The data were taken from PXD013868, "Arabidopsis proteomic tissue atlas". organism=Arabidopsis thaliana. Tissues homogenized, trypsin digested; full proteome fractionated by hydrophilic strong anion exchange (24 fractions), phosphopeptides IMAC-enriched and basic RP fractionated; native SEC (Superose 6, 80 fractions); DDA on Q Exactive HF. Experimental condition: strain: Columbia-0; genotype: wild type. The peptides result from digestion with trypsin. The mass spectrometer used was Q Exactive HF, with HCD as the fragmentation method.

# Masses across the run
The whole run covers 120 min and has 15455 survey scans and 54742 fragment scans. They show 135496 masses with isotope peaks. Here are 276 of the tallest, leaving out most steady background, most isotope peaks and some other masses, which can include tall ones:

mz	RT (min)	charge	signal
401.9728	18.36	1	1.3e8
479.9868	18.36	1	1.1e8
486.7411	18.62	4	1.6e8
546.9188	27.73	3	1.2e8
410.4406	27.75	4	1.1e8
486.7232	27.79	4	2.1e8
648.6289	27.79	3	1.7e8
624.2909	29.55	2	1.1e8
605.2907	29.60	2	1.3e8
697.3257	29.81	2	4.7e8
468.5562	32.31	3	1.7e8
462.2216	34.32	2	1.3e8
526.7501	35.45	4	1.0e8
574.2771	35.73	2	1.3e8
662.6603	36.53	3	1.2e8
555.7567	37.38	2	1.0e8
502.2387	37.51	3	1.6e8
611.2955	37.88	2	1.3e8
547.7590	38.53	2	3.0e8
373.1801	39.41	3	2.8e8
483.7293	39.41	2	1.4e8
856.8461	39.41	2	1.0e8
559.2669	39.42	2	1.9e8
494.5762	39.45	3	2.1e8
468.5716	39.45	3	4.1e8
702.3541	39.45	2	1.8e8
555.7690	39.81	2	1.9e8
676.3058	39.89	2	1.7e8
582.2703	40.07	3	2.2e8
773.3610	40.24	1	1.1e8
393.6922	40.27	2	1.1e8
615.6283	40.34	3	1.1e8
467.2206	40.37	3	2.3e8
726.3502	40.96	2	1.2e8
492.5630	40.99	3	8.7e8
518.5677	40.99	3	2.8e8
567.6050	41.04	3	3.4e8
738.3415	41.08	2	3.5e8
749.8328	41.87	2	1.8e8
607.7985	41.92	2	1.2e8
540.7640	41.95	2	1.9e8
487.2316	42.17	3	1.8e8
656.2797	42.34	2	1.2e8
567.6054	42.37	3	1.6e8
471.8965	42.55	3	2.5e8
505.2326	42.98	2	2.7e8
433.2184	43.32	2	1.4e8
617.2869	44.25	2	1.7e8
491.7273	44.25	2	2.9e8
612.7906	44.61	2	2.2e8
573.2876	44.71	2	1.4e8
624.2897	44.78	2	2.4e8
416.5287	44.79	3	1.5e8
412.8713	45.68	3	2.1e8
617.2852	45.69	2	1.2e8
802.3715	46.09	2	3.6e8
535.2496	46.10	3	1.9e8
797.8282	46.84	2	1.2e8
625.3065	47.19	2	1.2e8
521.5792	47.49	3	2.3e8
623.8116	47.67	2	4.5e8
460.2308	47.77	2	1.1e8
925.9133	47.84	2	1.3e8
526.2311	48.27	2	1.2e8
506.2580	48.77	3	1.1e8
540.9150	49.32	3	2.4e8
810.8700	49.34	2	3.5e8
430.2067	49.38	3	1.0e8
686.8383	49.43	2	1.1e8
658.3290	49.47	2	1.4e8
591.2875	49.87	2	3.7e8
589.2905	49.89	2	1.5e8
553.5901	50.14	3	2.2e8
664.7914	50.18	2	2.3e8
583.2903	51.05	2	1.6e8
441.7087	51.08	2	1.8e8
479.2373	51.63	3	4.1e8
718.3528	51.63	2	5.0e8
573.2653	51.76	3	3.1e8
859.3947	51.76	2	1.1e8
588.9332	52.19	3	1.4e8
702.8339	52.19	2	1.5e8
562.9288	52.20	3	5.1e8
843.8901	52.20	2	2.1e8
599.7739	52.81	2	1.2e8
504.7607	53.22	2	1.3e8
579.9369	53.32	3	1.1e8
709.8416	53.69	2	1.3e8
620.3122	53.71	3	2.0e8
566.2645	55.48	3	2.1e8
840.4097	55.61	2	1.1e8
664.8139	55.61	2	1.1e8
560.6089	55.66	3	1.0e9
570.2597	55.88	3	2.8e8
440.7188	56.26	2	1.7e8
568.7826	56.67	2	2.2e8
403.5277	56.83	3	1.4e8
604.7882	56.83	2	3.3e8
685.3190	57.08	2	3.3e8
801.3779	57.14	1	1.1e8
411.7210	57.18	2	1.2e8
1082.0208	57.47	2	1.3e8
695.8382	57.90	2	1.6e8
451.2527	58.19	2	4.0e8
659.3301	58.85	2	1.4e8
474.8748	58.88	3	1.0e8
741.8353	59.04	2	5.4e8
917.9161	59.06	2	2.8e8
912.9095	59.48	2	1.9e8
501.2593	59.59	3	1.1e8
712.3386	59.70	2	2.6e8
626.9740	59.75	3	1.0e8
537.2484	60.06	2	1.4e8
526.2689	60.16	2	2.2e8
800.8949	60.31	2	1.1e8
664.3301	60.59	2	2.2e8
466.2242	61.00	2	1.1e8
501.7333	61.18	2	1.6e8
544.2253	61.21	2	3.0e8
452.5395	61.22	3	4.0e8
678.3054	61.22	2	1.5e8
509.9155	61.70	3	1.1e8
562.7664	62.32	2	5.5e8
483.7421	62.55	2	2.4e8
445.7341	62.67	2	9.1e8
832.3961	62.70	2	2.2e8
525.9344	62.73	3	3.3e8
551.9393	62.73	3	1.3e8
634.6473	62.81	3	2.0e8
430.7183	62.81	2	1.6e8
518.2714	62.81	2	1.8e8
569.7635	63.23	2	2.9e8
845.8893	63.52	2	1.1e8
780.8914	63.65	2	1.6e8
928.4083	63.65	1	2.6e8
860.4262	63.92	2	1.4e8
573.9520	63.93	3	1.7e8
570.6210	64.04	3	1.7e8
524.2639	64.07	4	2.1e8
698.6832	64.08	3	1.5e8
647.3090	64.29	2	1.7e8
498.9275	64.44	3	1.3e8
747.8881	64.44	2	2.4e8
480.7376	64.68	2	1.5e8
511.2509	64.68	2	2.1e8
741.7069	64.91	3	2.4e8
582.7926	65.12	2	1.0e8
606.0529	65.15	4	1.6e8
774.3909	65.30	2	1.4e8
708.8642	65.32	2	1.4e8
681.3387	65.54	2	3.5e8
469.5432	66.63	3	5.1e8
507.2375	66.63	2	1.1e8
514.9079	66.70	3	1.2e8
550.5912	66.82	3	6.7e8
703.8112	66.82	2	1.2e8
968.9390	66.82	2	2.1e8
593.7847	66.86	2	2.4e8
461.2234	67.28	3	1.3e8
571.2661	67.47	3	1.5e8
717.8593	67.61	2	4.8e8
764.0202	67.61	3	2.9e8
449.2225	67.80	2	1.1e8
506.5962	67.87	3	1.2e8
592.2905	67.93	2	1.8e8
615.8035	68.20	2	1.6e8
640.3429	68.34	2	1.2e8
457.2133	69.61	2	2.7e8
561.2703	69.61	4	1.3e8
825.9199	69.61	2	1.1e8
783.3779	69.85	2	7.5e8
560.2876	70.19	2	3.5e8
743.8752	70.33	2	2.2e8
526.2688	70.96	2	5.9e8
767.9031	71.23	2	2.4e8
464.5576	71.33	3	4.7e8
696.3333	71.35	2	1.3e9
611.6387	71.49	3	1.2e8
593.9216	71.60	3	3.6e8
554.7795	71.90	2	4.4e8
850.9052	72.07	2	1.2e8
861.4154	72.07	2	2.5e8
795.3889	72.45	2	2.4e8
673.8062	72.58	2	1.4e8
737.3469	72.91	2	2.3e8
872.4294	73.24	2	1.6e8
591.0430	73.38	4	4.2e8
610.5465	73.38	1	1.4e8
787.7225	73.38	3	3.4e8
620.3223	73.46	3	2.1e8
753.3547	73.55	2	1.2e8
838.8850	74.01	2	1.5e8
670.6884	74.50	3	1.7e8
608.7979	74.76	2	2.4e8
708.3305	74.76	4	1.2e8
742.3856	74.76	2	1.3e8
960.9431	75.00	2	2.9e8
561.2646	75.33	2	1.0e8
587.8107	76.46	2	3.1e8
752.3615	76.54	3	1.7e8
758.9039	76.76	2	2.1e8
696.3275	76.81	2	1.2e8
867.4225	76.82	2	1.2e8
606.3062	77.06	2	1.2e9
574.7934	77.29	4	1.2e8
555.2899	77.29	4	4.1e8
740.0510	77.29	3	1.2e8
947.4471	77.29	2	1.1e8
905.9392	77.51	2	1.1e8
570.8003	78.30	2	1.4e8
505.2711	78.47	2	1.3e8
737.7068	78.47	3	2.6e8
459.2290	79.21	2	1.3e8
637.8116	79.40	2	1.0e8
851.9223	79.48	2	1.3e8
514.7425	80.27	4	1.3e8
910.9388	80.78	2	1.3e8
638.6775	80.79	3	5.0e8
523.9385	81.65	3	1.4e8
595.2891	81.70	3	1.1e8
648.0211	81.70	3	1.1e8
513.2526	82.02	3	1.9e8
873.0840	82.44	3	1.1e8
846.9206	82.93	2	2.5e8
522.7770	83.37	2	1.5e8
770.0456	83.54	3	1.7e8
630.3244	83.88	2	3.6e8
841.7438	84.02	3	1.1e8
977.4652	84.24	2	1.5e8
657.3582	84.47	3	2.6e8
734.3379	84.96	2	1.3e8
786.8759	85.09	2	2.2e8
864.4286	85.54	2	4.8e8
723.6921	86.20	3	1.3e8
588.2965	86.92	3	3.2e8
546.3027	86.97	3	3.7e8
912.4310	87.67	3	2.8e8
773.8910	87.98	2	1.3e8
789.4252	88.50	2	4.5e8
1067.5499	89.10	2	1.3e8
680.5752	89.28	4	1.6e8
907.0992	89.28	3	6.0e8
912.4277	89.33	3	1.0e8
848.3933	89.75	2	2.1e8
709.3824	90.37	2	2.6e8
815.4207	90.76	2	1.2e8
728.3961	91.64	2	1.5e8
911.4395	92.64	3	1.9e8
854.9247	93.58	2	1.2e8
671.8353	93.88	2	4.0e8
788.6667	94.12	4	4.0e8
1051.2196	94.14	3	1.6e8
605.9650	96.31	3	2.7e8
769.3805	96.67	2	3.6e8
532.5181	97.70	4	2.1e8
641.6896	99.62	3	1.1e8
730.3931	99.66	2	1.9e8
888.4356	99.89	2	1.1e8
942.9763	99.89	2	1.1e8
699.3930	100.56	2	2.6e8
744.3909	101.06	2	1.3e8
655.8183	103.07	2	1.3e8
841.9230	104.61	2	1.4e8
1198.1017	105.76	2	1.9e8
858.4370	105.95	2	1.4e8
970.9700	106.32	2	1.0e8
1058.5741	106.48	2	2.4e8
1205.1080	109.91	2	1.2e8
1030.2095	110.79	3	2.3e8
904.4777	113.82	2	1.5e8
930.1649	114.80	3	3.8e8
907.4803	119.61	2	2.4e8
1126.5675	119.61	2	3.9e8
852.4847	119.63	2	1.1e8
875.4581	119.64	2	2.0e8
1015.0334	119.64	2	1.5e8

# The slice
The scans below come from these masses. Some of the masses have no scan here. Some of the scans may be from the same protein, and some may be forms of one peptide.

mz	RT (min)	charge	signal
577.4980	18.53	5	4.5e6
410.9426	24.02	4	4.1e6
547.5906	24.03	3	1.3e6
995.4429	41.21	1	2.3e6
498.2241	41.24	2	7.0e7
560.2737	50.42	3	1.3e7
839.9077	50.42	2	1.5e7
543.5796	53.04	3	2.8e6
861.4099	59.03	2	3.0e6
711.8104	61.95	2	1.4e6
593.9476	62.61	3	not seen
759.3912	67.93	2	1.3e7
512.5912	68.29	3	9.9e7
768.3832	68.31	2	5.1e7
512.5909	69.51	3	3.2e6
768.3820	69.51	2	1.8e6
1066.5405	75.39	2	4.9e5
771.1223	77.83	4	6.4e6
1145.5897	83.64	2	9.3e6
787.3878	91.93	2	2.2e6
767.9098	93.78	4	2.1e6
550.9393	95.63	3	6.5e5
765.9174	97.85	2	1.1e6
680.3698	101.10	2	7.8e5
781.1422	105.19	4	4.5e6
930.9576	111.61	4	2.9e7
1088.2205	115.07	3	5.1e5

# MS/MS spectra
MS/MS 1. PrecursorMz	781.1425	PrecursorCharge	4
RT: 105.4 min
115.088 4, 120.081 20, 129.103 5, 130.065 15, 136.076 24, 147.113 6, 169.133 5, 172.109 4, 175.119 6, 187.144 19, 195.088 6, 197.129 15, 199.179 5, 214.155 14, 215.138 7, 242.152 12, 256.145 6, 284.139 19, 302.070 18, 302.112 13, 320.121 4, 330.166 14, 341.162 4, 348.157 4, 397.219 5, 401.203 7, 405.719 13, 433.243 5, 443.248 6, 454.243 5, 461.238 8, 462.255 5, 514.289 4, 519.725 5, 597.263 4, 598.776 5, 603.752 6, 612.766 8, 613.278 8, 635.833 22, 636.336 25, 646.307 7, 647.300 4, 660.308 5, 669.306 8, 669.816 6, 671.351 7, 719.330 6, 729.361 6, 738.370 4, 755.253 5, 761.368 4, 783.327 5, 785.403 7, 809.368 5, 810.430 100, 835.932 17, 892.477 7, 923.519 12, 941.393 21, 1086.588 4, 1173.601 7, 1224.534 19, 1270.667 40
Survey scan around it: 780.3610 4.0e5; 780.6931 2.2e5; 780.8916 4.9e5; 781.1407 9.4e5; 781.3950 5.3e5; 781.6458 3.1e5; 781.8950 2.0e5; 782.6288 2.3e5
Candidate: GHETATADTGPWLITLDAPSYLPVMQHAK with an M+1 precursor (99%)
Protein: Probable cytosolic oligopeptidase A (CYOP, Q949P2)
Explained peaks: 129.10 -> y(1)-H2O | 136.08 -> Y immonium | 147.11 -> y(1) | 169.13 -> internal PV-CO | 187.14 -> internal IT-CO | 195.09 -> b(2) | 197.13 -> internal PV | 215.14 -> internal IT | 256.15 -> internal PW-CO | 284.14 -> internal PW | 330.17 -> internal TLD | 341.16 -> internal GPW | 348.16 -> internal PSY | 401.20 -> internal TLDA | 405.72 -> y(7)++ | 443.25 -> internal ITLD | 454.24 -> internal GPWL | 461.24 -> internal PSYL | 462.26 -> y(8)++ | 519.73 -> b(11)++ | 597.26 -> b(6) | 603.75 -> b(12)-H2O++ | 612.77 -> b(12)++ | 635.83 -> y(11)++ | 636.34 -> y(11)++ iso1 | 660.31 -> b(13)-H2O++ | 669.31 -> b(13)++ | 671.35 -> y(12)++ | 783.33 -> b(8) | 785.40 -> y(14)++ | 810.43 -> y(7) | 835.93 -> y(15)++ | 892.48 -> y(16)++ | 923.52 -> y(8) | 941.39 -> b(10) | 1086.59 -> y(9) | 1173.60 -> y(10) | 1224.53 -> b(12) | 1270.67 -> y(11)

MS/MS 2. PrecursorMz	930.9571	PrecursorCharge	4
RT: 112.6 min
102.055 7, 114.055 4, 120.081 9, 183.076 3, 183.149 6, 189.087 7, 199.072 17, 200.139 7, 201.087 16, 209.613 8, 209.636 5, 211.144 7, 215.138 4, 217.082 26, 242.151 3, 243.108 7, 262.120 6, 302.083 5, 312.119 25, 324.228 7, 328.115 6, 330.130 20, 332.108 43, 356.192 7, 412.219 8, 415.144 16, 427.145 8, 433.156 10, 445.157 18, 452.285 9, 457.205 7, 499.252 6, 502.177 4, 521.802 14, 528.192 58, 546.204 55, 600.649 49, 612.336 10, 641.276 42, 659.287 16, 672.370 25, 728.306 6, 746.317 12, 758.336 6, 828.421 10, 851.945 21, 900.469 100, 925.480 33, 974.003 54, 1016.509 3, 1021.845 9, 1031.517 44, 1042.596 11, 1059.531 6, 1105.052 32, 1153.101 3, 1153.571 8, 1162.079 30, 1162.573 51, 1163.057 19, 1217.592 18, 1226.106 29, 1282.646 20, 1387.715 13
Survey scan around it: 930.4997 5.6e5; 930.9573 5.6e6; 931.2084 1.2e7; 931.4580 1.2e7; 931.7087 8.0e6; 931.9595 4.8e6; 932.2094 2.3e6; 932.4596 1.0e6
Candidate: (ac)-ASEDTLSSNPLLQNFDFPPFDSVDAHHVRPGIR (99%)
Protein: Probable cytosolic oligopeptidase A (CYOP, Q949P2)
Explained peaks: 102.06 -> E immonium | 114.06 -> b(1) | 120.08 -> F immonium | 183.08 -> b(2)-H2O | 183.15 -> internal PL-CO | 189.09 -> internal SE-CO | 199.07 -> internal SE-H2O | 201.09 -> b(2) | 211.14 -> internal PL | 215.14 -> internal TL | 217.08 -> internal SE | 242.15 -> internal LQ | 243.11 -> internal QN | 262.12 -> internal NF | 312.12 -> b(3)-H2O | 324.23 -> internal PLL | 330.13 -> b(3) | 332.11 -> internal SED | 356.19 -> internal LQN | 412.22 -> internal SNPL | 427.15 -> b(4)-H2O | 433.16 -> internal SEDT | 445.16 -> b(4) | 452.29 -> internal PLLQ | 457.21 -> internal DFPP | 521.80 -> y(9)++ | 528.19 -> b(5)-H2O | 546.20 -> b(5) | 600.65 -> y(16)+++ | 641.28 -> b(6)-H2O | 659.29 -> b(6) | 672.37 -> y(12)++ | 728.31 -> b(7)-H2O | 746.32 -> b(7) | 851.95 -> y(15)++ | 900.47 -> y(16)++ | 925.48 -> y(24)+++ | 974.00 -> y(17)++ | 1031.52 -> y(18)++ | 1042.60 -> y(9) | 1105.05 -> y(19)++ | 1153.57 -> y(20)-NH3++ | 1162.08 -> y(20)++ | 1162.57 -> y(20)++ iso1 | 1217.59 -> y(21)-NH3++ | 1226.11 -> y(21)++ | 1282.65 -> y(22)++ | 1387.72 -> y(24)++

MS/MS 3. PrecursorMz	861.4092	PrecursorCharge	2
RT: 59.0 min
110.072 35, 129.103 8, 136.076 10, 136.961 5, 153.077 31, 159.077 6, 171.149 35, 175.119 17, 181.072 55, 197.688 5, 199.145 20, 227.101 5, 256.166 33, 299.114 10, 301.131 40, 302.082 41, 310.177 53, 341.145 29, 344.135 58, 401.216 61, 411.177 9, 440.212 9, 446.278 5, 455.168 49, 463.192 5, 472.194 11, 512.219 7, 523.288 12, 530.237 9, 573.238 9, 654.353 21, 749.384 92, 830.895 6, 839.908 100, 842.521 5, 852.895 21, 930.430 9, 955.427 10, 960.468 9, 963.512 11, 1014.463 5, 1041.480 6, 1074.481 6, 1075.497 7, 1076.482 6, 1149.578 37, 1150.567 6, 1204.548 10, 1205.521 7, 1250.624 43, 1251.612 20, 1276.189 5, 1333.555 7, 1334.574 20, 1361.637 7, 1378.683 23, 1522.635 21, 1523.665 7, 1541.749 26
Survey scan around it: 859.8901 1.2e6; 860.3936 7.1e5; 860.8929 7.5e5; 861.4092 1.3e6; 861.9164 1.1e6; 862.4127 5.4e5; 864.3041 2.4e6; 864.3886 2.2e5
Candidate: (carb)-HYQTGETLPENVYK (85%)
Protein: Probable cytosolic oligopeptidase A (CYOP, Q949P2)
Explained peaks: 110.07 -> H immonium | 129.10 -> y(1)-H2O | 136.08 -> Y immonium | 153.08 -> a(1) | 159.08 -> internal TG | 181.07 -> b(1) | 227.10 -> internal PE | 310.18 -> y(2) | 341.15 -> internal PEN | 344.14 -> b(2) | 440.21 -> internal PENV | 455.17 -> b(3)-NH3 | 472.19 -> b(3) | 523.29 -> y(4) | 573.24 -> b(4) | 749.38 -> y(6) | 852.90 -> prec-NH3++ | 955.43 -> b(8)-H2O | 963.51 -> y(8) | 1149.58 -> y(10) | 1250.62 -> y(11) | 1378.68 -> y(12) | 1541.75 -> y(13)

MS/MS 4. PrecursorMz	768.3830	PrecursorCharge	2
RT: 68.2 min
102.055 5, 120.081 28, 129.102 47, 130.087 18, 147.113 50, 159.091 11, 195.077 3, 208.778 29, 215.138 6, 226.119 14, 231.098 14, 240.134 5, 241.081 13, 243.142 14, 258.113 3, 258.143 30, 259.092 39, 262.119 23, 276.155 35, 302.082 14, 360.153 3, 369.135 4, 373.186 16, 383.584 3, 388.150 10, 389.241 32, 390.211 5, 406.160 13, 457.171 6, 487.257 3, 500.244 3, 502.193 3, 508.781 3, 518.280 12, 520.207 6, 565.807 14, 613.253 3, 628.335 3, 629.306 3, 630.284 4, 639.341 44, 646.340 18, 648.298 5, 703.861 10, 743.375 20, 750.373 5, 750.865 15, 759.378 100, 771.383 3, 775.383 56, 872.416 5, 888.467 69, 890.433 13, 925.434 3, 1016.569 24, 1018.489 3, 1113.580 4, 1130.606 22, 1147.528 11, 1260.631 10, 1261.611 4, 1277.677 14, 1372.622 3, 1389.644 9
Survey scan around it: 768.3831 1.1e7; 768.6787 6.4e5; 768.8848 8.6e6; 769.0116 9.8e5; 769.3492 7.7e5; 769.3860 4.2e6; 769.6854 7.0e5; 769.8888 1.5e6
Candidate: EEFNKIEQELEK (99%)
Protein: Probable cytosolic oligopeptidase A (CYOP, Q949P2) (or a close relative)
Explained peaks: 102.06 -> a(1) | 120.08 -> F immonium | 129.10 -> y(1)-H2O | 130.09 -> y(1)-NH3 | 147.11 -> y(1) | 231.10 -> a(2) | 241.08 -> b(2)-H2O | 258.14 -> y(2)-H2O | 259.09 -> b(2) | 262.12 -> internal FN | 276.16 -> y(2) | 388.15 -> b(3)-H2O | 389.24 -> y(3) | 390.21 -> internal FNK | 406.16 -> b(3) | 502.19 -> b(4)-H2O | 508.78 -> y(8)++ | 518.28 -> y(4) | 520.21 -> b(4) | 565.81 -> y(9)++ | 628.34 -> y(5)-H2O | 629.31 -> y(5)-NH3 | 630.28 -> b(5)-H2O | 639.34 -> y(10)++ | 646.34 -> y(5) | 648.30 -> b(5) | 703.86 -> y(11)++ | 743.38 -> b(6)-H2O | 759.38 -> prec-H2O++ | 775.38 -> y(6) | 872.42 -> b(7)-H2O | 888.47 -> y(7) | 890.43 -> b(7) | 1016.57 -> y(8) | 1018.49 -> b(8) | 1113.58 -> y(9)-NH3 | 1130.61 -> y(9) | 1147.53 -> b(9) | 1277.68 -> y(10) | 1372.62 -> b(11)-NH3 | 1389.64 -> b(11)

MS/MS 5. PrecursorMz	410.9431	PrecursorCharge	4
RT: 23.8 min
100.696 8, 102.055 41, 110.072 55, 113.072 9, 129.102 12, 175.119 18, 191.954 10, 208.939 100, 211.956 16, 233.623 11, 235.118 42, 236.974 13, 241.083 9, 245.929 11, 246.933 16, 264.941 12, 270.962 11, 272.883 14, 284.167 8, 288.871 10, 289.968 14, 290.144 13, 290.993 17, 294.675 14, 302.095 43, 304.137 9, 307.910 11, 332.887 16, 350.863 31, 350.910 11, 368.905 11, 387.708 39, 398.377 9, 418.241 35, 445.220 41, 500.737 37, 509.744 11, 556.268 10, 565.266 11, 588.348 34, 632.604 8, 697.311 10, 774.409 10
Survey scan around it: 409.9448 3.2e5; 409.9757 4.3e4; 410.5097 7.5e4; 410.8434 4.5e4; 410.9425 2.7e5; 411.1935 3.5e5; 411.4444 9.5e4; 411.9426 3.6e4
Candidate: SPHTAEEDGEGLKDR (99%)
Protein: Protein DETOXIFICATION 27 (DTX27, Q9FKQ1)
Explained peaks: 102.06 -> E immonium | 110.07 -> H immonium | 175.12 -> y(1) | 290.14 -> y(2) | 294.68 -> y(5)++ | 302.10 -> internal EDG | 304.14 -> b(3)-H2O | 387.71 -> y(7)++ | 418.24 -> y(3) | 445.22 -> y(8)++ | 500.74 -> y(9)-H2O++ | 509.74 -> y(9)++ | 565.27 -> y(10)-H2O++ | 588.35 -> y(5) | 774.41 -> y(7)

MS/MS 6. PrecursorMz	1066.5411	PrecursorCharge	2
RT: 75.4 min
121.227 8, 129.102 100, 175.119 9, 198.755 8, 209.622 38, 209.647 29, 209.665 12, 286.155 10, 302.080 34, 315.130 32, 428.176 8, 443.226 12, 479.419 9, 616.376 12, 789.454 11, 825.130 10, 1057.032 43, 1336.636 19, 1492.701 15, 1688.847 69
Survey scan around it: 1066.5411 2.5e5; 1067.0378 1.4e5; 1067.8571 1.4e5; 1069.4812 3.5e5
Candidate: EGGAKPVGVFVEDDDNTILR with an M+1 precursor (90%)
Protein: N-(5'-phosphoribosyl)anthranilate isomerase 2, chloroplastic (PAI2, Q42527)
Explained peaks: 175.12 -> y(1) | 315.13 -> b(4) | 443.23 -> b(5) | 616.38 -> y(5) | 1057.03 -> prec-H2O++ | 1336.64 -> y(11) | 1688.85 -> y(15)

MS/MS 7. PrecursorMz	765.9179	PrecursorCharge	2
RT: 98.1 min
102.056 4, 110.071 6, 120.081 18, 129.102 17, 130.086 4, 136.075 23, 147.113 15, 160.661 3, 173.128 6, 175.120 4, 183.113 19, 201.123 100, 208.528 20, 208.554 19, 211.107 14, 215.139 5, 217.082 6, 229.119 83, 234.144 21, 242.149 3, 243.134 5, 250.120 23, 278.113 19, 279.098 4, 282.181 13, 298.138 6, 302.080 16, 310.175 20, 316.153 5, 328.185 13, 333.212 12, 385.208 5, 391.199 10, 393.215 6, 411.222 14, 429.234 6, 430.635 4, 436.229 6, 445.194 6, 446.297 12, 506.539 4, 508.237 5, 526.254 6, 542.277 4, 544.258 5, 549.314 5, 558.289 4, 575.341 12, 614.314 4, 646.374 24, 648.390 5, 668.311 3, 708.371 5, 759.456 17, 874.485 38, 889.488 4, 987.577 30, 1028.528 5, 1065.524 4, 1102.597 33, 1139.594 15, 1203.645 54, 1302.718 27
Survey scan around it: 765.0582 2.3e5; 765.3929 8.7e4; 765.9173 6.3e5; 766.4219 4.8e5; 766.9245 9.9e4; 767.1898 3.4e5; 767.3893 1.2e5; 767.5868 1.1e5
Candidate: EVVTDLDIAEIVSK (99%)
Protein: Chaperone protein ClpB4, mitochondrial (CLPB4, Q8VYJ7)
Explained peaks: 102.06 -> a(1) | 129.10 -> y(1)-H2O | 130.09 -> y(1)-NH3 | 147.11 -> y(1) | 201.12 -> a(2) | 211.11 -> b(2)-H2O | 215.14 -> internal EI-CO | 217.08 -> internal TD | 229.12 -> b(2) | 234.14 -> y(2) | 243.13 -> internal EI | 310.18 -> b(3)-H2O | 328.19 -> b(3) | 333.21 -> y(3) | 411.22 -> b(4)-H2O | 429.23 -> b(4) | 445.19 -> internal TDLD | 446.30 -> y(4) | 526.25 -> b(5)-H2O | 544.26 -> b(5) | 575.34 -> y(5) | 646.37 -> y(6) | 759.46 -> y(7) | 874.49 -> y(8) | 987.58 -> y(9) | 1102.60 -> y(10) | 1203.65 -> y(11) | 1302.72 -> y(12)

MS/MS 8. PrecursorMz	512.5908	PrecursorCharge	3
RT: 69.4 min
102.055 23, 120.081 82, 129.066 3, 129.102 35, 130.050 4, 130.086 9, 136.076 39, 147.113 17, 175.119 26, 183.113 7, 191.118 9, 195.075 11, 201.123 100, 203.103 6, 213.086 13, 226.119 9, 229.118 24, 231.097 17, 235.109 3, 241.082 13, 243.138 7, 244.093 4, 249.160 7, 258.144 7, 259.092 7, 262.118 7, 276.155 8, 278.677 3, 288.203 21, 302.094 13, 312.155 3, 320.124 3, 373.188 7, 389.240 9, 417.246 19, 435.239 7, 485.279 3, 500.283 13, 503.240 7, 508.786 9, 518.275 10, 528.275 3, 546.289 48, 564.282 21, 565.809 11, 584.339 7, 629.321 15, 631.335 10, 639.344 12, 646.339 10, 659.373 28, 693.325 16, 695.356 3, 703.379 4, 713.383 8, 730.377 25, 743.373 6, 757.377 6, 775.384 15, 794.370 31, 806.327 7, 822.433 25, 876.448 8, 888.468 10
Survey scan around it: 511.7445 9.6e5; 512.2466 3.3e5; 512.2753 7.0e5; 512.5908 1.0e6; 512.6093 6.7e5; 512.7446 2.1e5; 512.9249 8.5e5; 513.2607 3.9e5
The same neutral mass as scan 4, at another charge. Recurring here: scan 4's y(2), y(3), y(5), y(6), y(7), y(8)++, y(9)++ and y(10)++.
Candidate: EEFNKIEQELEK (99%)
Protein: Probable cytosolic oligopeptidase A (CYOP, Q949P2) (or a close relative)
Explained peaks: 102.06 -> a(1) | 120.08 -> F immonium | 129.10 -> y(1)-H2O | 130.09 -> y(1)-NH3 | 147.11 -> y(1) | 231.10 -> a(2) | 241.08 -> b(2)-H2O | 258.14 -> y(2)-H2O | 259.09 -> b(2) | 276.16 -> y(2) | 389.24 -> y(3) | 508.79 -> y(8)++ | 565.81 -> y(9)++ | 629.32 -> y(5)-NH3 | 639.34 -> y(10)++ | 646.34 -> y(5) | 695.36 -> y(11)-NH3++ | 743.37 -> b(6)-H2O | 757.38 -> y(6)-H2O | 775.38 -> y(6) | 888.47 -> y(7)
Likely interfering peptide: LKENVEYLEELR (3+, m/z 512.28): 175.12 -> y(1) | 288.20 -> y(2) | 417.25 -> y(3) | 546.29 -> y(4) | 584.34 -> b(5) | 659.37 -> y(5) | 713.38 -> b(6) | 822.43 -> y(6) | 876.45 -> b(7)

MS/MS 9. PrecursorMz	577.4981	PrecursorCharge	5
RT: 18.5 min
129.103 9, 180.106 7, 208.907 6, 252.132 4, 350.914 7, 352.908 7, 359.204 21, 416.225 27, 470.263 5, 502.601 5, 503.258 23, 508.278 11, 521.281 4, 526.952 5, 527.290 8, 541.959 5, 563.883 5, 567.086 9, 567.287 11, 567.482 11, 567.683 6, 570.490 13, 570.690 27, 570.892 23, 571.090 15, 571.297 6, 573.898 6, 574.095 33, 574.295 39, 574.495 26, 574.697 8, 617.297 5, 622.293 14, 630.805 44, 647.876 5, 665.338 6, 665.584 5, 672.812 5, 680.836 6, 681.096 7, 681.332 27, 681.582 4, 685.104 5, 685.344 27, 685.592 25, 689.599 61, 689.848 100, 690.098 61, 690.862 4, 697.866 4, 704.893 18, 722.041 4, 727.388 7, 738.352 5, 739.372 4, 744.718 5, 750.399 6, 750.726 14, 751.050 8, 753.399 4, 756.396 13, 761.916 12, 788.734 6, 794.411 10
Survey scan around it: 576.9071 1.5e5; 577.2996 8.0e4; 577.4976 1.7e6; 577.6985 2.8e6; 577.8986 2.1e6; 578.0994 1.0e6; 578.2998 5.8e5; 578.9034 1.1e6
Candidate: not identified

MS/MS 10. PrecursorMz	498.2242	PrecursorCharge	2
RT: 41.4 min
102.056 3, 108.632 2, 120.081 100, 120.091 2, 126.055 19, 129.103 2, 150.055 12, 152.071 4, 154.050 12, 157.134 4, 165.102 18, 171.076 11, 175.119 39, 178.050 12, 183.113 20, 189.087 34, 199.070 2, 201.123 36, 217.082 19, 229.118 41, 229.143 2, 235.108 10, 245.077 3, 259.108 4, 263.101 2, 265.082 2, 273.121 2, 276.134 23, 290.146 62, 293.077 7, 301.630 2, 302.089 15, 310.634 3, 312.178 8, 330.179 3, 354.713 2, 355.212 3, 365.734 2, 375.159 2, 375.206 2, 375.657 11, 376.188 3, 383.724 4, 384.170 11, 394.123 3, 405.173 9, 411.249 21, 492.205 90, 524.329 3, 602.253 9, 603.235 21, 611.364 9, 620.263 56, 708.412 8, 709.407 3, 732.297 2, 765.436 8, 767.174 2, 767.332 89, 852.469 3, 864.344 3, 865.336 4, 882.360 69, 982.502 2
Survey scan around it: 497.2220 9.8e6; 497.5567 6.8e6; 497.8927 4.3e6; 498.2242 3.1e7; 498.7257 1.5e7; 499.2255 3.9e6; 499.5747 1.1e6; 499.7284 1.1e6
Candidate: LDFQSDDR (99%)
Protein: Protein transport protein SEC31 homolog B (SEC31B, Q8L611)
Explained peaks: 120.08 -> F immonium | 175.12 -> y(1) | 201.12 -> a(2) | 229.12 -> b(2) | 235.11 -> internal DF-CO | 263.10 -> internal DF | 273.12 -> y(2)-NH3 | 276.13 -> internal FQ | 290.15 -> y(2) | 301.63 -> y(5)-H2O++ | 310.63 -> y(5)++ | 375.66 -> y(6)-NH3++ | 376.19 -> b(3) | 384.17 -> y(6)++ | 405.17 -> y(3) | 492.21 -> y(4) | 602.25 -> y(5)-H2O | 603.24 -> y(5)-NH3 | 620.26 -> y(5) | 767.33 -> y(6) | 864.34 -> y(7)-H2O | 865.34 -> y(7)-NH3 | 882.36 -> y(7)

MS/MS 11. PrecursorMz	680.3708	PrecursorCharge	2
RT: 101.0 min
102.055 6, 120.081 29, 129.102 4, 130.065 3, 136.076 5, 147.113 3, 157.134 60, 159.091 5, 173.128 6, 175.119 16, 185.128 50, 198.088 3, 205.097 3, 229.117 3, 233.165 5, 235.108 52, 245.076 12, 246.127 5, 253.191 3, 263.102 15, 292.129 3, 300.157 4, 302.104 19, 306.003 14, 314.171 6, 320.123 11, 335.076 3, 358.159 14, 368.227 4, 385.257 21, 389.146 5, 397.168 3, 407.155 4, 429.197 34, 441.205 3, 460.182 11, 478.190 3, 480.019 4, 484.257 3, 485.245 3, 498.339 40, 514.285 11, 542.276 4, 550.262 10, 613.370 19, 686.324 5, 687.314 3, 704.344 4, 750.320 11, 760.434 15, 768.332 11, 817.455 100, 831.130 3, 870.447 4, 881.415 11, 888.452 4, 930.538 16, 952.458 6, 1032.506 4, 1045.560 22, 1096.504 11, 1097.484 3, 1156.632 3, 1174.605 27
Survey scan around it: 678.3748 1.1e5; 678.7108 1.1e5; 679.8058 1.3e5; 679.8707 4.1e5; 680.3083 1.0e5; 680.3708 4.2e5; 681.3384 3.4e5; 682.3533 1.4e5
Candidate: ALEDIGFDLPIR with an M+1 precursor (99%)
Protein: hypothetical protein (AT9943_LOCUS11357, A0A7G2EQV0)
Explained peaks: 102.06 -> E immonium | 120.08 -> F immonium | 157.13 -> a(2) | 175.12 -> y(1) | 185.13 -> b(2) | 205.10 -> internal GF | 229.12 -> internal DI | 235.11 -> internal FD-CO | 245.08 -> internal ED | 263.10 -> internal FD | 314.17 -> b(3) | 320.12 -> internal GFD | 358.16 -> internal LED | 368.23 -> y(3)-NH3 | 385.26 -> y(3) | 429.20 -> b(4) | 498.34 -> y(4) | 514.29 -> y(9)-H2O++ | 542.28 -> b(5) | 613.37 -> y(5) | 760.43 -> y(6) | 817.46 -> y(7) | 930.54 -> y(8) | 1045.56 -> y(9) | 1174.61 -> y(10)

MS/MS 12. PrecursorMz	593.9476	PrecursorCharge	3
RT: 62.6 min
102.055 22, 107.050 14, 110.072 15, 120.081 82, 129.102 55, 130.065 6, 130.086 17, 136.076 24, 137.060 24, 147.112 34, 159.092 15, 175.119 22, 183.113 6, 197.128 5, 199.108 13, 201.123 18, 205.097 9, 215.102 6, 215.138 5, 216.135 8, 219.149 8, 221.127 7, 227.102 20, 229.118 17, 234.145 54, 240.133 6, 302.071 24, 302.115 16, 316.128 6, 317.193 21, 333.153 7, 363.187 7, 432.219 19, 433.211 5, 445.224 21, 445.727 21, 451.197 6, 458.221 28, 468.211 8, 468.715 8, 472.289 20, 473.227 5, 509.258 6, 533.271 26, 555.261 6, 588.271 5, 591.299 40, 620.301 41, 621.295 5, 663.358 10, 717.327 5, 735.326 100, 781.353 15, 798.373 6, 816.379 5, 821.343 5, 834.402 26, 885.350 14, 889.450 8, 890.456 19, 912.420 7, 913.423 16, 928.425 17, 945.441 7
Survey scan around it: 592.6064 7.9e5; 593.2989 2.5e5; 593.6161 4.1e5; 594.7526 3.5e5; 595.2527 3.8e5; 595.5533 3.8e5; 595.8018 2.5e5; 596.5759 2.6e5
Candidate: QKWEPEFVDSTDAAR with an M+1 precursor (99%)
Protein: Regulator of Vps4 activity in the MVB pathway protein (ISTL5, F4ITF9)
Explained peaks: 102.06 -> E immonium | 120.08 -> b(2)-H2O++ | 159.09 -> W immonium | 175.12 -> y(1) | 240.13 -> b(2)-NH3 | 317.19 -> y(3) | 432.22 -> y(4) | 473.23 -> b(7)++ | 533.27 -> y(5) | 555.26 -> b(4)-NH3 | 620.30 -> y(6) | 735.33 -> y(7) | 781.35 -> b(6)-NH3 | 798.37 -> b(6) | 816.38 -> y(8)-H2O | 834.40 -> y(8) | 928.43 -> b(7)-NH3 | 945.44 -> b(7)

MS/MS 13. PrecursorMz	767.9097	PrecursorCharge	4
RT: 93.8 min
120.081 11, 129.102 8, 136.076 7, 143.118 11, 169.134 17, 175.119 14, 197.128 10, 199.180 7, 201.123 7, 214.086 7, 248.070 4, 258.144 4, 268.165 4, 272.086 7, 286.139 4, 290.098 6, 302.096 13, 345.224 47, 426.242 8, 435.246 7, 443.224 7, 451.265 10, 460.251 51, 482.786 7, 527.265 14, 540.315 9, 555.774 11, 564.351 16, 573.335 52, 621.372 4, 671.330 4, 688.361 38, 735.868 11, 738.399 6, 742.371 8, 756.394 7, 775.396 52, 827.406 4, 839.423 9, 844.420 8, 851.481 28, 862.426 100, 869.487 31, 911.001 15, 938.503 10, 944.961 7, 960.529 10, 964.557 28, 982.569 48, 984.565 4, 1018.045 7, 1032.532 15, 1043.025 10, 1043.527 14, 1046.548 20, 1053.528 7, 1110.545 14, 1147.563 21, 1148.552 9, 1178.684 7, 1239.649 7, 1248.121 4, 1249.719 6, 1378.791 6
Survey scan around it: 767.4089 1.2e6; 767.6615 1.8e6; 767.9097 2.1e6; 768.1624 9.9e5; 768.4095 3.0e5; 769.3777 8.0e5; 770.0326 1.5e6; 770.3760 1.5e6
Candidate: LISHLGFTLPVAEKDQAVDGLSSDLN(deam)GIR with an M+2 precursor (90%)
Protein: Protein transport protein SEC31 homolog B (SEC31B, Q8L611)
Explained peaks: 120.08 -> F immonium | 169.13 -> internal PV-CO | 175.12 -> y(1) | 197.13 -> internal PV | 199.18 -> a(2) | 201.12 -> internal IS | 258.14 -> internal EK | 268.17 -> internal PVA | 272.09 -> internal SSD-H2O | 286.14 -> internal AVD | 290.10 -> internal SSD | 345.22 -> y(3) | 426.24 -> b(8)-H2O++ | 435.25 -> b(8)++ | 443.22 -> y(4)-NH3 | 451.27 -> b(4) | 460.25 -> y(4) | 482.79 -> b(9)-H2O++ | 540.32 -> b(10)++ | 564.35 -> b(5) | 573.34 -> y(5) | 621.37 -> b(6) | 671.33 -> y(6)-NH3 | 688.36 -> y(6) | 775.40 -> y(7) | 844.42 -> y(8)-H2O | 851.48 -> b(8)-H2O | 862.43 -> y(8) | 869.49 -> b(8) | 911.00 -> b(17)++ | 944.96 -> y(18)++ | 960.53 -> b(18)++ | 964.56 -> b(9)-H2O | 982.57 -> b(9) | 1018.05 -> b(19)++ | 1032.53 -> y(10) | 1043.03 -> y(20)++ | 1043.53 -> y(20)++ iso1 | 1046.55 -> b(20)++ | 1147.56 -> y(11) | 1178.68 -> b(11) | 1249.72 -> b(12)

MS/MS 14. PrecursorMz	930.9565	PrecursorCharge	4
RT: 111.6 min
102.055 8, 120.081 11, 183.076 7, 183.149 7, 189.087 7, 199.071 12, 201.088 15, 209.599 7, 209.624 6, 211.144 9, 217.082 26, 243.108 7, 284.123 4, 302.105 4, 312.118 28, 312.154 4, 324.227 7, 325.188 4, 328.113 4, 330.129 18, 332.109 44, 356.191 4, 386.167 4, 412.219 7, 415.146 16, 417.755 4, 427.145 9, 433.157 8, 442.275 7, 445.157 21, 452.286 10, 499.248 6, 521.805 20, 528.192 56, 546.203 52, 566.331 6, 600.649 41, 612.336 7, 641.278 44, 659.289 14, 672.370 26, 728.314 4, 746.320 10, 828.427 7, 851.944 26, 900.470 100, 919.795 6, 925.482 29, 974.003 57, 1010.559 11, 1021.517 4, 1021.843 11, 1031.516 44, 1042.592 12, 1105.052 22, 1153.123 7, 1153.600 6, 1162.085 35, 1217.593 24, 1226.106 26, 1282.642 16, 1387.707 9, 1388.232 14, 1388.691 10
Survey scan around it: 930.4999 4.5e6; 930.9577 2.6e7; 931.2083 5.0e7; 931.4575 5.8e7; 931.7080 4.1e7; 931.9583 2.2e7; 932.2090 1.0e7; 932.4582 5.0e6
The same precursor as scan 2. Recurring here: scan 2's y(17)++, y(18)++, y(19)++, y(20)++, y(21)++, y(22)++, y(24)++ and y(24)+++.
Candidate: (ac)-ASEDTLSSNPLLQNFDFPPFDSVDAHHVRPGIR (99%)
Protein: Probable cytosolic oligopeptidase A (CYOP, Q949P2)
Explained peaks: 102.06 -> E immonium | 120.08 -> F immonium | 183.08 -> b(2)-H2O | 183.15 -> internal PL-CO | 189.09 -> internal SE-CO | 199.07 -> internal SE-H2O | 201.09 -> b(2) | 211.14 -> internal PL | 217.08 -> internal SE | 243.11 -> internal QN | 312.12 -> b(3)-H2O | 324.23 -> internal PLL | 325.19 -> internal NPL | 330.13 -> b(3) | 332.11 -> internal SED | 356.19 -> internal LQN | 386.17 -> internal SSNP | 412.22 -> internal SNPL | 417.76 -> y(7)++ | 427.15 -> b(4)-H2O | 433.16 -> internal SEDT | 442.28 -> y(4) | 445.16 -> b(4) | 452.29 -> internal PLLQ | 521.81 -> y(9)++ | 528.19 -> b(5)-H2O | 546.20 -> b(5) | 566.33 -> internal PLLQN | 600.65 -> y(16)+++ | 641.28 -> b(6)-H2O | 659.29 -> b(6) | 672.37 -> y(12)++ | 728.31 -> b(7)-H2O | 746.32 -> b(7) | 851.94 -> y(15)++ | 900.47 -> y(16)++ | 925.48 -> y(24)+++ | 974.00 -> y(17)++ | 1021.52 -> y(27)+++ | 1021.84 -> y(27)+++ iso1 | 1031.52 -> y(18)++ | 1042.59 -> y(9) | 1105.05 -> y(19)++ | 1162.09 -> y(20)++ | 1217.59 -> y(21)-NH3++ | 1226.11 -> y(21)++ | 1282.64 -> y(22)++ | 1387.71 -> y(24)++

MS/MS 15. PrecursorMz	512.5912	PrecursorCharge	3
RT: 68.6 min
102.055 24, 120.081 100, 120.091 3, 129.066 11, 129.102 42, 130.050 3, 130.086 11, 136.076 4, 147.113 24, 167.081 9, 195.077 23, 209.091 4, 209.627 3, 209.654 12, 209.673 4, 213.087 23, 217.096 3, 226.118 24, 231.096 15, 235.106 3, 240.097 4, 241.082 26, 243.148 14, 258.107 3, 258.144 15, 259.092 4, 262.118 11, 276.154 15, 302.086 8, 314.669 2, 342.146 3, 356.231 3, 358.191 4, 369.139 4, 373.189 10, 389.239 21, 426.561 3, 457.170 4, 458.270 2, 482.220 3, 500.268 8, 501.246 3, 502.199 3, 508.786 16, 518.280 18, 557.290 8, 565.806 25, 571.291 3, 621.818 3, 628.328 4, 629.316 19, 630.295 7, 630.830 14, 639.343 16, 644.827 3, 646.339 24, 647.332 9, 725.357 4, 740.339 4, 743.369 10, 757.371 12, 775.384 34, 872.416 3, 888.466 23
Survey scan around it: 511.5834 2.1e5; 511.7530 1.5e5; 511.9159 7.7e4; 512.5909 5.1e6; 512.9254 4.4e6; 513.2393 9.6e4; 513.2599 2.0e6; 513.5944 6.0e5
Same neutral mass as scan 4, at another charge and at about the same time. The peaks in common include that scan's y(3), y(4), y(5), y(6), y(7), y(8)++, y(9)++ and y(10)++.
Candidate: EEFNKIEQELEK (99%)
Protein: Probable cytosolic oligopeptidase A (CYOP, Q949P2) (or a close relative)
Explained peaks: 102.06 -> a(1) | 120.08 -> F immonium | 129.10 -> y(1)-H2O | 130.09 -> y(1)-NH3 | 147.11 -> y(1) | 231.10 -> a(2) | 240.10 -> internal EQ-H2O | 241.08 -> b(2)-H2O | 258.11 -> internal EQ | 258.14 -> y(2)-H2O | 259.09 -> b(2) | 262.12 -> internal FN | 276.15 -> y(2) | 314.67 -> y(5)-H2O++ | 356.23 -> internal NKI | 389.24 -> y(3) | 426.56 -> y(10)+++ | 500.27 -> y(4)-H2O | 502.20 -> b(4)-H2O | 508.79 -> y(8)++ | 518.28 -> y(4) | 557.29 -> y(9)-NH3++ | 565.81 -> y(9)++ | 628.33 -> y(5)-H2O | 629.32 -> y(5)-NH3 | 630.83 -> y(10)-NH3++ | 639.34 -> y(10)++ | 646.34 -> y(5) | 743.37 -> b(6)-H2O | 757.37 -> y(6)-H2O | 775.38 -> y(6) | 872.42 -> b(7)-H2O | 888.47 -> y(7)

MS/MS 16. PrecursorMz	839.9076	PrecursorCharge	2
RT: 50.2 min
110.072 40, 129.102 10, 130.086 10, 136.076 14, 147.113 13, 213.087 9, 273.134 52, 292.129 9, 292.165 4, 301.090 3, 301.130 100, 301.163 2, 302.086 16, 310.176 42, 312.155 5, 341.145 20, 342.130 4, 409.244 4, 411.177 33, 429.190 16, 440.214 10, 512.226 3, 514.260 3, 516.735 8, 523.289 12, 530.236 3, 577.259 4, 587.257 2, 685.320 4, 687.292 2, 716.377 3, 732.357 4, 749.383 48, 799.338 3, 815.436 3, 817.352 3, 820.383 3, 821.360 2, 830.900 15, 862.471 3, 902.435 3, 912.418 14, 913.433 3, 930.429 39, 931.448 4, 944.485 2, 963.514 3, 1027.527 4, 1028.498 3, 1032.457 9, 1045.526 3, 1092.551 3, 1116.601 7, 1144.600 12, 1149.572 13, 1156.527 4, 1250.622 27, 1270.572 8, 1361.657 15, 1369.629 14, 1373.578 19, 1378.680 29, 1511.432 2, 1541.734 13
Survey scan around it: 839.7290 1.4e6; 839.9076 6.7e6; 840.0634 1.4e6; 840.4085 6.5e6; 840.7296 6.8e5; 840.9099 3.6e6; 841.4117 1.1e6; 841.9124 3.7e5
Relative to scan 3, the neutral mass is about 43.00 Da lighter. The peaks in common include scan 3's y(2), y(4), y(6), y(8), y(10), y(11), y(12) and y(13). Moved by the same mass: scan 3's b(2) to 301.13, b(3) to 429.19, b(4) to 530.24.
Candidate: HYQTGETLPENVYK (99%)
Protein: Probable cytosolic oligopeptidase A (CYOP, Q949P2)
Explained peaks: 110.07 -> H immonium | 129.10 -> y(1)-H2O | 130.09 -> y(1)-NH3 | 136.08 -> Y immonium | 147.11 -> y(1) | 273.13 -> a(2) | 292.13 -> internal YQ | 292.17 -> y(2)-H2O | 301.13 -> b(2) | 310.18 -> y(2) | 341.15 -> internal PEN | 409.24 -> y(3) | 411.18 -> b(3)-H2O | 429.19 -> b(3) | 440.21 -> internal PENV | 512.23 -> b(4)-H2O | 523.29 -> y(4) | 530.24 -> b(4) | 587.26 -> b(5) | 685.32 -> b(12)++ | 732.36 -> y(6)-NH3 | 749.38 -> y(6) | 799.34 -> b(7)-H2O | 817.35 -> b(7) | 830.90 -> prec-H2O++ | 862.47 -> y(7) | 902.44 -> a(8) | 912.42 -> b(8)-H2O | 930.43 -> b(8) | 963.51 -> y(8) | 1092.55 -> y(9) | 1149.57 -> y(10) | 1156.53 -> b(10) | 1250.62 -> y(11) | 1270.57 -> b(11) | 1361.66 -> y(12)-NH3 | 1369.63 -> b(12) | 1378.68 -> y(12) | 1541.73 -> y(13)

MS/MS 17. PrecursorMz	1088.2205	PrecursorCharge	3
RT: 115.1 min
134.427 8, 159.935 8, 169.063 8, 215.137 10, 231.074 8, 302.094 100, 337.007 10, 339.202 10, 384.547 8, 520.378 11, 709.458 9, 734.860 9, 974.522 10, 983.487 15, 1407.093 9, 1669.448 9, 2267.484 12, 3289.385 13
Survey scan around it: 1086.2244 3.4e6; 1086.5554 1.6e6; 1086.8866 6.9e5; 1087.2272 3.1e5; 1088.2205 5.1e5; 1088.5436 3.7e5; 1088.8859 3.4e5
Candidate: unknown

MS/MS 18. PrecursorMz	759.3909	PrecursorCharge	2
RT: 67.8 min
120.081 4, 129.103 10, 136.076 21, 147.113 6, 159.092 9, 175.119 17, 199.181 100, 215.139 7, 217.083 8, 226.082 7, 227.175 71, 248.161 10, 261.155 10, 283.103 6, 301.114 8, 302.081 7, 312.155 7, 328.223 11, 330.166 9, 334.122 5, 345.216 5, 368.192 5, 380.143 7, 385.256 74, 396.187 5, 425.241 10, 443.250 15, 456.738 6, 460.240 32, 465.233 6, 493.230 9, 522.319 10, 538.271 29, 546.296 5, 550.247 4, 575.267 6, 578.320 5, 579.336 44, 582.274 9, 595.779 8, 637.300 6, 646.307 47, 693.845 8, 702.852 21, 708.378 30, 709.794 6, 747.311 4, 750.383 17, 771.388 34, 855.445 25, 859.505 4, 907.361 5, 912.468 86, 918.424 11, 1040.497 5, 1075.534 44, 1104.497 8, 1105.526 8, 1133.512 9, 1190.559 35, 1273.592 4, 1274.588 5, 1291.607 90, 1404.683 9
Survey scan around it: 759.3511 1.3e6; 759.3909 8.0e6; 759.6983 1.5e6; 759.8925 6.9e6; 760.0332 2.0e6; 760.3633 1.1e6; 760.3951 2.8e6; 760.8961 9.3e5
Candidate: ILTDYGFEGHPLR (99%)
Protein: NADH dehydrogenase [ubiquinone] iron-sulfur protein 3 (NAD9, Q95748)
Explained peaks: 120.08 -> F immonium | 136.08 -> Y immonium | 175.12 -> y(1) | 199.18 -> a(2) | 215.14 -> internal LT | 217.08 -> internal TD | 227.18 -> b(2) | 312.16 -> internal LTD-H2O | 328.22 -> b(3) | 330.17 -> internal LTD | 380.14 -> internal TDY | 385.26 -> y(3) | 425.24 -> b(4)-H2O | 443.25 -> b(4) | 456.74 -> y(8)++ | 493.23 -> internal LTDY | 522.32 -> y(4) | 538.27 -> y(9)++ | 579.34 -> y(5) | 595.78 -> y(10)++ | 637.30 -> y(11)-H2O++ | 646.31 -> y(11)++ | 693.85 -> y(12)-H2O++ | 702.85 -> y(12)++ | 708.38 -> y(6) | 750.38 -> prec-H2O++ | 855.45 -> y(7) | 912.47 -> y(8) | 1075.53 -> y(9) | 1190.56 -> y(10) | 1273.59 -> y(11)-H2O | 1274.59 -> y(11)-NH3 | 1291.61 -> y(11) | 1404.68 -> y(12)
Likely interfering peptide: ENGLWM(ox)PVDPDTK (2+, m/z 759.35): 147.11 -> y(1) | 248.16 -> y(2) | 301.11 -> b(3) | 460.24 -> y(4) | 575.27 -> y(5) | 747.31 -> b(6) | 771.39 -> y(7) | 918.42 -> y(8) | 1104.50 -> y(9)

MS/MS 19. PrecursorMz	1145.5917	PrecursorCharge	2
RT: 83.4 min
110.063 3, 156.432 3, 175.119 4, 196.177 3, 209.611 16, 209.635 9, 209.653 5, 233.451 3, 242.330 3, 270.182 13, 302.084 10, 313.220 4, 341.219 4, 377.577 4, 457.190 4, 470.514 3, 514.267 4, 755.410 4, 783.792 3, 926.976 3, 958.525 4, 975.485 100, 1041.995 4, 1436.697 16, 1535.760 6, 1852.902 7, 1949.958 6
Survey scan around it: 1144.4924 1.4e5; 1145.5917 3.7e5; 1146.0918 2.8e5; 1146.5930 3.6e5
Candidate: LVGAPPGYVGYEEGGQLTEVVR (90%)
Protein: Chaperone protein ClpB4, mitochondrial (CLPB4, Q8VYJ7)
Explained peaks: 175.12 -> y(1) | 270.18 -> b(3) | 341.22 -> b(4) | 514.27 -> internal PPGYV | 755.41 -> b(8) | 958.53 -> y(9) | 975.49 -> y(18)++ | 1436.70 -> y(13) | 1535.76 -> y(14) | 1852.90 -> y(17) | 1949.96 -> y(18)

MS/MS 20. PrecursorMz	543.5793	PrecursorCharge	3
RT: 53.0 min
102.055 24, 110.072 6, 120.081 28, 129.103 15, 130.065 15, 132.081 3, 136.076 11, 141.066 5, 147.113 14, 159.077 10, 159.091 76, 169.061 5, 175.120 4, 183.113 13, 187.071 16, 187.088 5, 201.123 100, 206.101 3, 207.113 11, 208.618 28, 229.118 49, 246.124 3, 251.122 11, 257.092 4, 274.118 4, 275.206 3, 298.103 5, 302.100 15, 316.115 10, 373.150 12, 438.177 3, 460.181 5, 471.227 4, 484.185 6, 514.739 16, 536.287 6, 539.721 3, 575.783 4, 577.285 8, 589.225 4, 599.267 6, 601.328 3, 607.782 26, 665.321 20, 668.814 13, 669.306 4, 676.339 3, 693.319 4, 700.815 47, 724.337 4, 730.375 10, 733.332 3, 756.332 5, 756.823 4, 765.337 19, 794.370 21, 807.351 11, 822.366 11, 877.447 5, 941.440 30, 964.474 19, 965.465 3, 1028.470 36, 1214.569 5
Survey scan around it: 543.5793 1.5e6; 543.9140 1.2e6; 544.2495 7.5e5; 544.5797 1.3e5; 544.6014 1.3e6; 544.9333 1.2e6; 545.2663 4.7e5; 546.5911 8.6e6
Candidate: VEGEWSFEENM(ox)KK (99%)
Protein: Activator of Hsp90 ATPase AHSA1-like N-terminal domain-containing protein (At5g58110, A0A178UFG4)
Explained peaks: 102.06 -> E immonium | 120.08 -> F immonium | 129.10 -> y(1)-H2O | 147.11 -> y(1) | 159.08 -> internal EG-CO | 159.09 -> W immonium | 169.06 -> internal EG-H2O | 187.07 -> internal EG | 201.12 -> a(2) | 229.12 -> b(2) | 246.12 -> internal WS-CO | 274.12 -> internal WS | 275.21 -> y(2) | 298.10 -> internal EGE-H2O | 316.12 -> internal EGE | 373.15 -> internal GEW | 460.18 -> internal GEWS | 471.23 -> y(7)++ | 514.74 -> y(8)++ | 536.29 -> y(4) | 575.78 -> y(9)-CH4SO++ | 599.27 -> y(9)-NH3++ | 601.33 -> y(5)-CH4SO | 607.78 -> y(9)++ | 665.32 -> y(5) | 668.81 -> y(11)-CH4SO++ | 700.82 -> y(11)++ | 730.38 -> y(6)-CH4SO | 733.33 -> y(12)-CH4SO++ | 756.33 -> y(12)-H2O++ | 756.82 -> y(12)-NH3++ | 765.34 -> y(12)++ | 794.37 -> y(6) | 877.45 -> y(7)-CH4SO | 941.44 -> y(7) | 964.47 -> y(8)-CH4SO | 1028.47 -> y(8) | 1214.57 -> y(9)

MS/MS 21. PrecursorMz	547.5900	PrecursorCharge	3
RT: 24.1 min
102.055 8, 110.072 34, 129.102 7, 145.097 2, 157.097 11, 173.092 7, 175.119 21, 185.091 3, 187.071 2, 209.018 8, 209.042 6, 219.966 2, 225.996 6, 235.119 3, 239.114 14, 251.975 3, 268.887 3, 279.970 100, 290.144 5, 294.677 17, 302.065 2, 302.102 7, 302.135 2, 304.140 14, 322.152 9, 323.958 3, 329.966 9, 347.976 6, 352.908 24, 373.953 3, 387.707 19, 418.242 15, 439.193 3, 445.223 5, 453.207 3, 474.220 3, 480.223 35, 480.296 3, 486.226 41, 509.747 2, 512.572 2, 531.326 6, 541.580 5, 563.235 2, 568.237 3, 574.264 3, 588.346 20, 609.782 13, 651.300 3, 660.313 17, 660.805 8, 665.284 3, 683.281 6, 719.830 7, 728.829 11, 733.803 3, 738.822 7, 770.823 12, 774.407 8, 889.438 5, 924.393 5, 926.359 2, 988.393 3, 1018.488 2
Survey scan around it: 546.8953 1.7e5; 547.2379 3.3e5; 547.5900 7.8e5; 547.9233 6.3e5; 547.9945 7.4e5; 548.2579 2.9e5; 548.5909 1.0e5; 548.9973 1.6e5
The same neutral mass as scan 5, at another charge and at about the same time. Recurring here: scan 5's y(2), y(3), y(5), y(5)++, y(7), y(7)++, y(8)++ and y(9)++.
Candidate: SPHTAEEDGEGLKDR (99%)
Protein: Protein DETOXIFICATION 27 (DTX27, Q9FKQ1)
Explained peaks: 102.06 -> E immonium | 110.07 -> H immonium | 145.10 -> internal TA-CO | 157.10 -> a(2) | 173.09 -> internal TA | 175.12 -> y(1) | 185.09 -> b(2) | 187.07 -> internal GE | 235.12 -> internal PH | 239.11 -> internal HT | 290.14 -> y(2) | 294.68 -> y(5)++ | 302.14 -> internal TAE | 304.14 -> b(3)-H2O | 322.15 -> b(3) | 387.71 -> y(7)++ | 418.24 -> y(3) | 439.19 -> internal HTAE | 445.22 -> y(8)++ | 486.23 -> y(13)+++ | 509.75 -> y(9)++ | 531.33 -> y(4) | 541.58 -> prec-H2O+++ | 574.26 -> y(10)++ | 588.35 -> y(5) | 609.78 -> y(11)++ | 651.30 -> y(12)-H2O++ | 660.31 -> y(12)++ | 719.83 -> y(13)-H2O++ | 728.83 -> y(13)++ | 774.41 -> y(7) | 889.44 -> y(8) | 1018.49 -> y(9)

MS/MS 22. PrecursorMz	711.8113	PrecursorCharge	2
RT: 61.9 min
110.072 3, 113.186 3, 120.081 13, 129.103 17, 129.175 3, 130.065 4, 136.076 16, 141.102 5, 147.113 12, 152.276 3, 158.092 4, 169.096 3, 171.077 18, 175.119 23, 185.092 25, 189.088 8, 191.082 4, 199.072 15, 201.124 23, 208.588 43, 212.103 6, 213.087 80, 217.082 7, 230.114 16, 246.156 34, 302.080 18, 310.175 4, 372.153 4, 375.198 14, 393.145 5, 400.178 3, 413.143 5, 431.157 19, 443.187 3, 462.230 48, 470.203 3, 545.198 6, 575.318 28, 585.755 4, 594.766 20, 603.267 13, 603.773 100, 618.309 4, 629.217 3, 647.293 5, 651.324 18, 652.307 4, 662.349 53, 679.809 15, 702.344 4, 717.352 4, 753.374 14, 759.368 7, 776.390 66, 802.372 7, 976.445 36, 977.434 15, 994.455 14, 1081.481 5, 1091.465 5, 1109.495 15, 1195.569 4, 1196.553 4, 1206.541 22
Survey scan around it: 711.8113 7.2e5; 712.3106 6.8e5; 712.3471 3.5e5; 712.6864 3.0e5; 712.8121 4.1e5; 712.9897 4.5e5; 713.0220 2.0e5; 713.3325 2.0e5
Candidate: ESPDW(diox)NSLSEAR (90%)
Protein: Probable cytosolic oligopeptidase A (CYOP, Q949P2)
Explained peaks: 158.09 -> y(1)-NH3 | 175.12 -> y(1) | 185.09 -> internal SP | 189.09 -> a(2) | 199.07 -> b(2)-H2O | 201.12 -> internal SL | 213.09 -> internal PD | 217.08 -> b(2) | 246.16 -> y(2) | 375.20 -> y(3) | 431.16 -> internal PDW(diox) | 462.23 -> y(4) | 545.20 -> internal PDW(diox)N | 575.32 -> y(5) | 594.77 -> y(10)-H2O++ | 603.77 -> y(10)++ | 629.22 -> b(5)-H2O | 647.29 -> y(11)++ | 662.35 -> y(6) | 759.37 -> y(7)-NH3 | 776.39 -> y(7) | 976.45 -> y(8)-H2O | 977.43 -> y(8)-NH3 | 994.46 -> y(8) | 1091.47 -> y(9)-H2O | 1109.50 -> y(9) | 1206.54 -> y(10)

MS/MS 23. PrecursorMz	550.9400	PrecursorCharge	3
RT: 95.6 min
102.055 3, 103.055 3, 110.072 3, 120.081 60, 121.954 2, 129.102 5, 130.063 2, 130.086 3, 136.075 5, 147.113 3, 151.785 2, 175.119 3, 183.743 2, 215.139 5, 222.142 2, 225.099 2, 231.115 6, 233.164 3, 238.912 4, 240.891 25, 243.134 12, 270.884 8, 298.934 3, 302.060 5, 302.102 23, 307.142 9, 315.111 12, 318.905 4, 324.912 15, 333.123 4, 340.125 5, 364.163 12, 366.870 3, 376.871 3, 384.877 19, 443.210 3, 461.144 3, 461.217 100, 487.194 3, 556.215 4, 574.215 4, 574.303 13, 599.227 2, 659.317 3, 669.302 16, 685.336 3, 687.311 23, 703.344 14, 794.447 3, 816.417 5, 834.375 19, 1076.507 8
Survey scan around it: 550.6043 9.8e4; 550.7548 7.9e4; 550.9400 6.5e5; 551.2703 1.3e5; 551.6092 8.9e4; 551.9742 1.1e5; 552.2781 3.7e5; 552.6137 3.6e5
Candidate: SHDFSLFLEIPGC(cam)K with an M+1 precursor (99%)
Protein: Cysteine and histidine-rich domain-containing protein RAR1 (RAR1, Q9SE33)
Explained peaks: 102.06 -> E immonium | 110.07 -> H immonium | 120.08 -> F immonium | 129.10 -> y(1)-H2O | 130.09 -> y(1)-NH3 | 147.11 -> y(1) | 215.14 -> internal LE-CO | 225.10 -> b(2) | 231.12 -> y(4)++ | 243.13 -> internal LE | 307.14 -> y(2) | 315.11 -> internal PGC(cam) | 340.13 -> b(3) | 364.16 -> y(3) | 443.21 -> y(4)-H2O | 461.22 -> y(4) | 487.19 -> b(4) | 556.22 -> b(5)-H2O | 574.22 -> b(5) | 574.30 -> y(5) | 659.32 -> a(6) | 669.30 -> b(6)-H2O | 685.34 -> y(6)-H2O | 687.31 -> b(6) | 703.34 -> y(6) | 816.42 -> y(7) | 834.38 -> b(7) | 1076.51 -> b(9)

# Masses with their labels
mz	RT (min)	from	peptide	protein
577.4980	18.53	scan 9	not assigned	-
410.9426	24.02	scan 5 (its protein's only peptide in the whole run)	SPHTAEEDGEGLKDR	DTX27 (rests on one peptide)
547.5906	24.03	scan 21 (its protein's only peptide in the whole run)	SPHTAEEDGEGLKDR	DTX27 (rests on one peptide)
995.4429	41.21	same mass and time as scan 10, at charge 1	LDFQSDDR	SEC31B
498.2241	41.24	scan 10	LDFQSDDR	SEC31B
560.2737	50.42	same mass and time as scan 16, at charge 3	HYQTGETLPENVYK	CYOP
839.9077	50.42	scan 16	HYQTGETLPENVYK	CYOP
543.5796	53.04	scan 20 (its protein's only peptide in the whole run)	VEGEWSFEENM(ox)KK	Activator of Hsp90 ATPase AHSA1-like N-terminal domain-containing protein (A0A178UFG4) (rests on one peptide)
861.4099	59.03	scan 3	(carb)-HYQTGETLPENVYK	CYOP
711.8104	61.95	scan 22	ESPDW(diox)NSLSEAR	CYOP
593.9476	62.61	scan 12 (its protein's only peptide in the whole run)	QKWEPEFVDSTDAAR with an M+1 precursor	ISTL5 (rests on one peptide)
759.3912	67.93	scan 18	ILTDYGFEGHPLR	NAD9
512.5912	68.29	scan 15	EEFNKIEQELEK	CYOP (or a close relative)
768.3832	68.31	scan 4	EEFNKIEQELEK	CYOP (or a close relative)
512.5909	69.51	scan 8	EEFNKIEQELEK	CYOP (or a close relative)
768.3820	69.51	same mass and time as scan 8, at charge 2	EEFNKIEQELEK	CYOP (or a close relative)
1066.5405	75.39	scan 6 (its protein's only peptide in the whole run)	EGGAKPVGVFVEDDDNTILR with an M+1 precursor	PAI2 (rests on one peptide)
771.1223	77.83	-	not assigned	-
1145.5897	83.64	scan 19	LVGAPPGYVGYEEGGQLTEVVR	CLPB4
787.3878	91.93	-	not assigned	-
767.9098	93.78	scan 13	LISHLGFTLPVAEKDQAVDGLSSDLN(deam)GIR with an M+2 precursor	SEC31B
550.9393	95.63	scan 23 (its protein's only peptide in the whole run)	SHDFSLFLEIPGC(cam)K with an M+1 precursor	RAR1 (rests on one peptide)
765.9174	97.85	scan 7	EVVTDLDIAEIVSK	CLPB4
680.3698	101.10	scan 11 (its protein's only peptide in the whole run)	ALEDIGFDLPIR with an M+1 precursor	hypothetical protein (A0A7G2EQV0) (rests on one peptide)
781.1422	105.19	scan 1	GHETATADTGPWLITLDAPSYLPVMQHAK with an M+1 precursor	CYOP
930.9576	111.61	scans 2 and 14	(ac)-ASEDTLSSNPLLQNFDFPPFDSVDAHHVRPGIR	CYOP
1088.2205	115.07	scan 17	not assigned	-

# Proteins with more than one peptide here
- Scans 1, 2, 3, 4, 8, 14, 15, 16 and 22: 5 peptides of Probable cytosolic oligopeptidase A (CYOP, Q949P2). These scans cover residues 2-34, 121-132, 156-167, 212-240 and 535-548 of its 701 residues. 1 of the peptides could also come from a close relative.
- Scans 7 and 19: 2 peptides of Chaperone protein ClpB4, mitochondrial (CLPB4, Q8VYJ7). These scans cover residues 614-627 and 731-752 of its 964 residues.
- Scans 10 and 13: 2 peptides of Protein transport protein SEC31 homolog B (SEC31B, Q8L611). These scans cover residues 46-53 and 460-488 of its 1104 residues.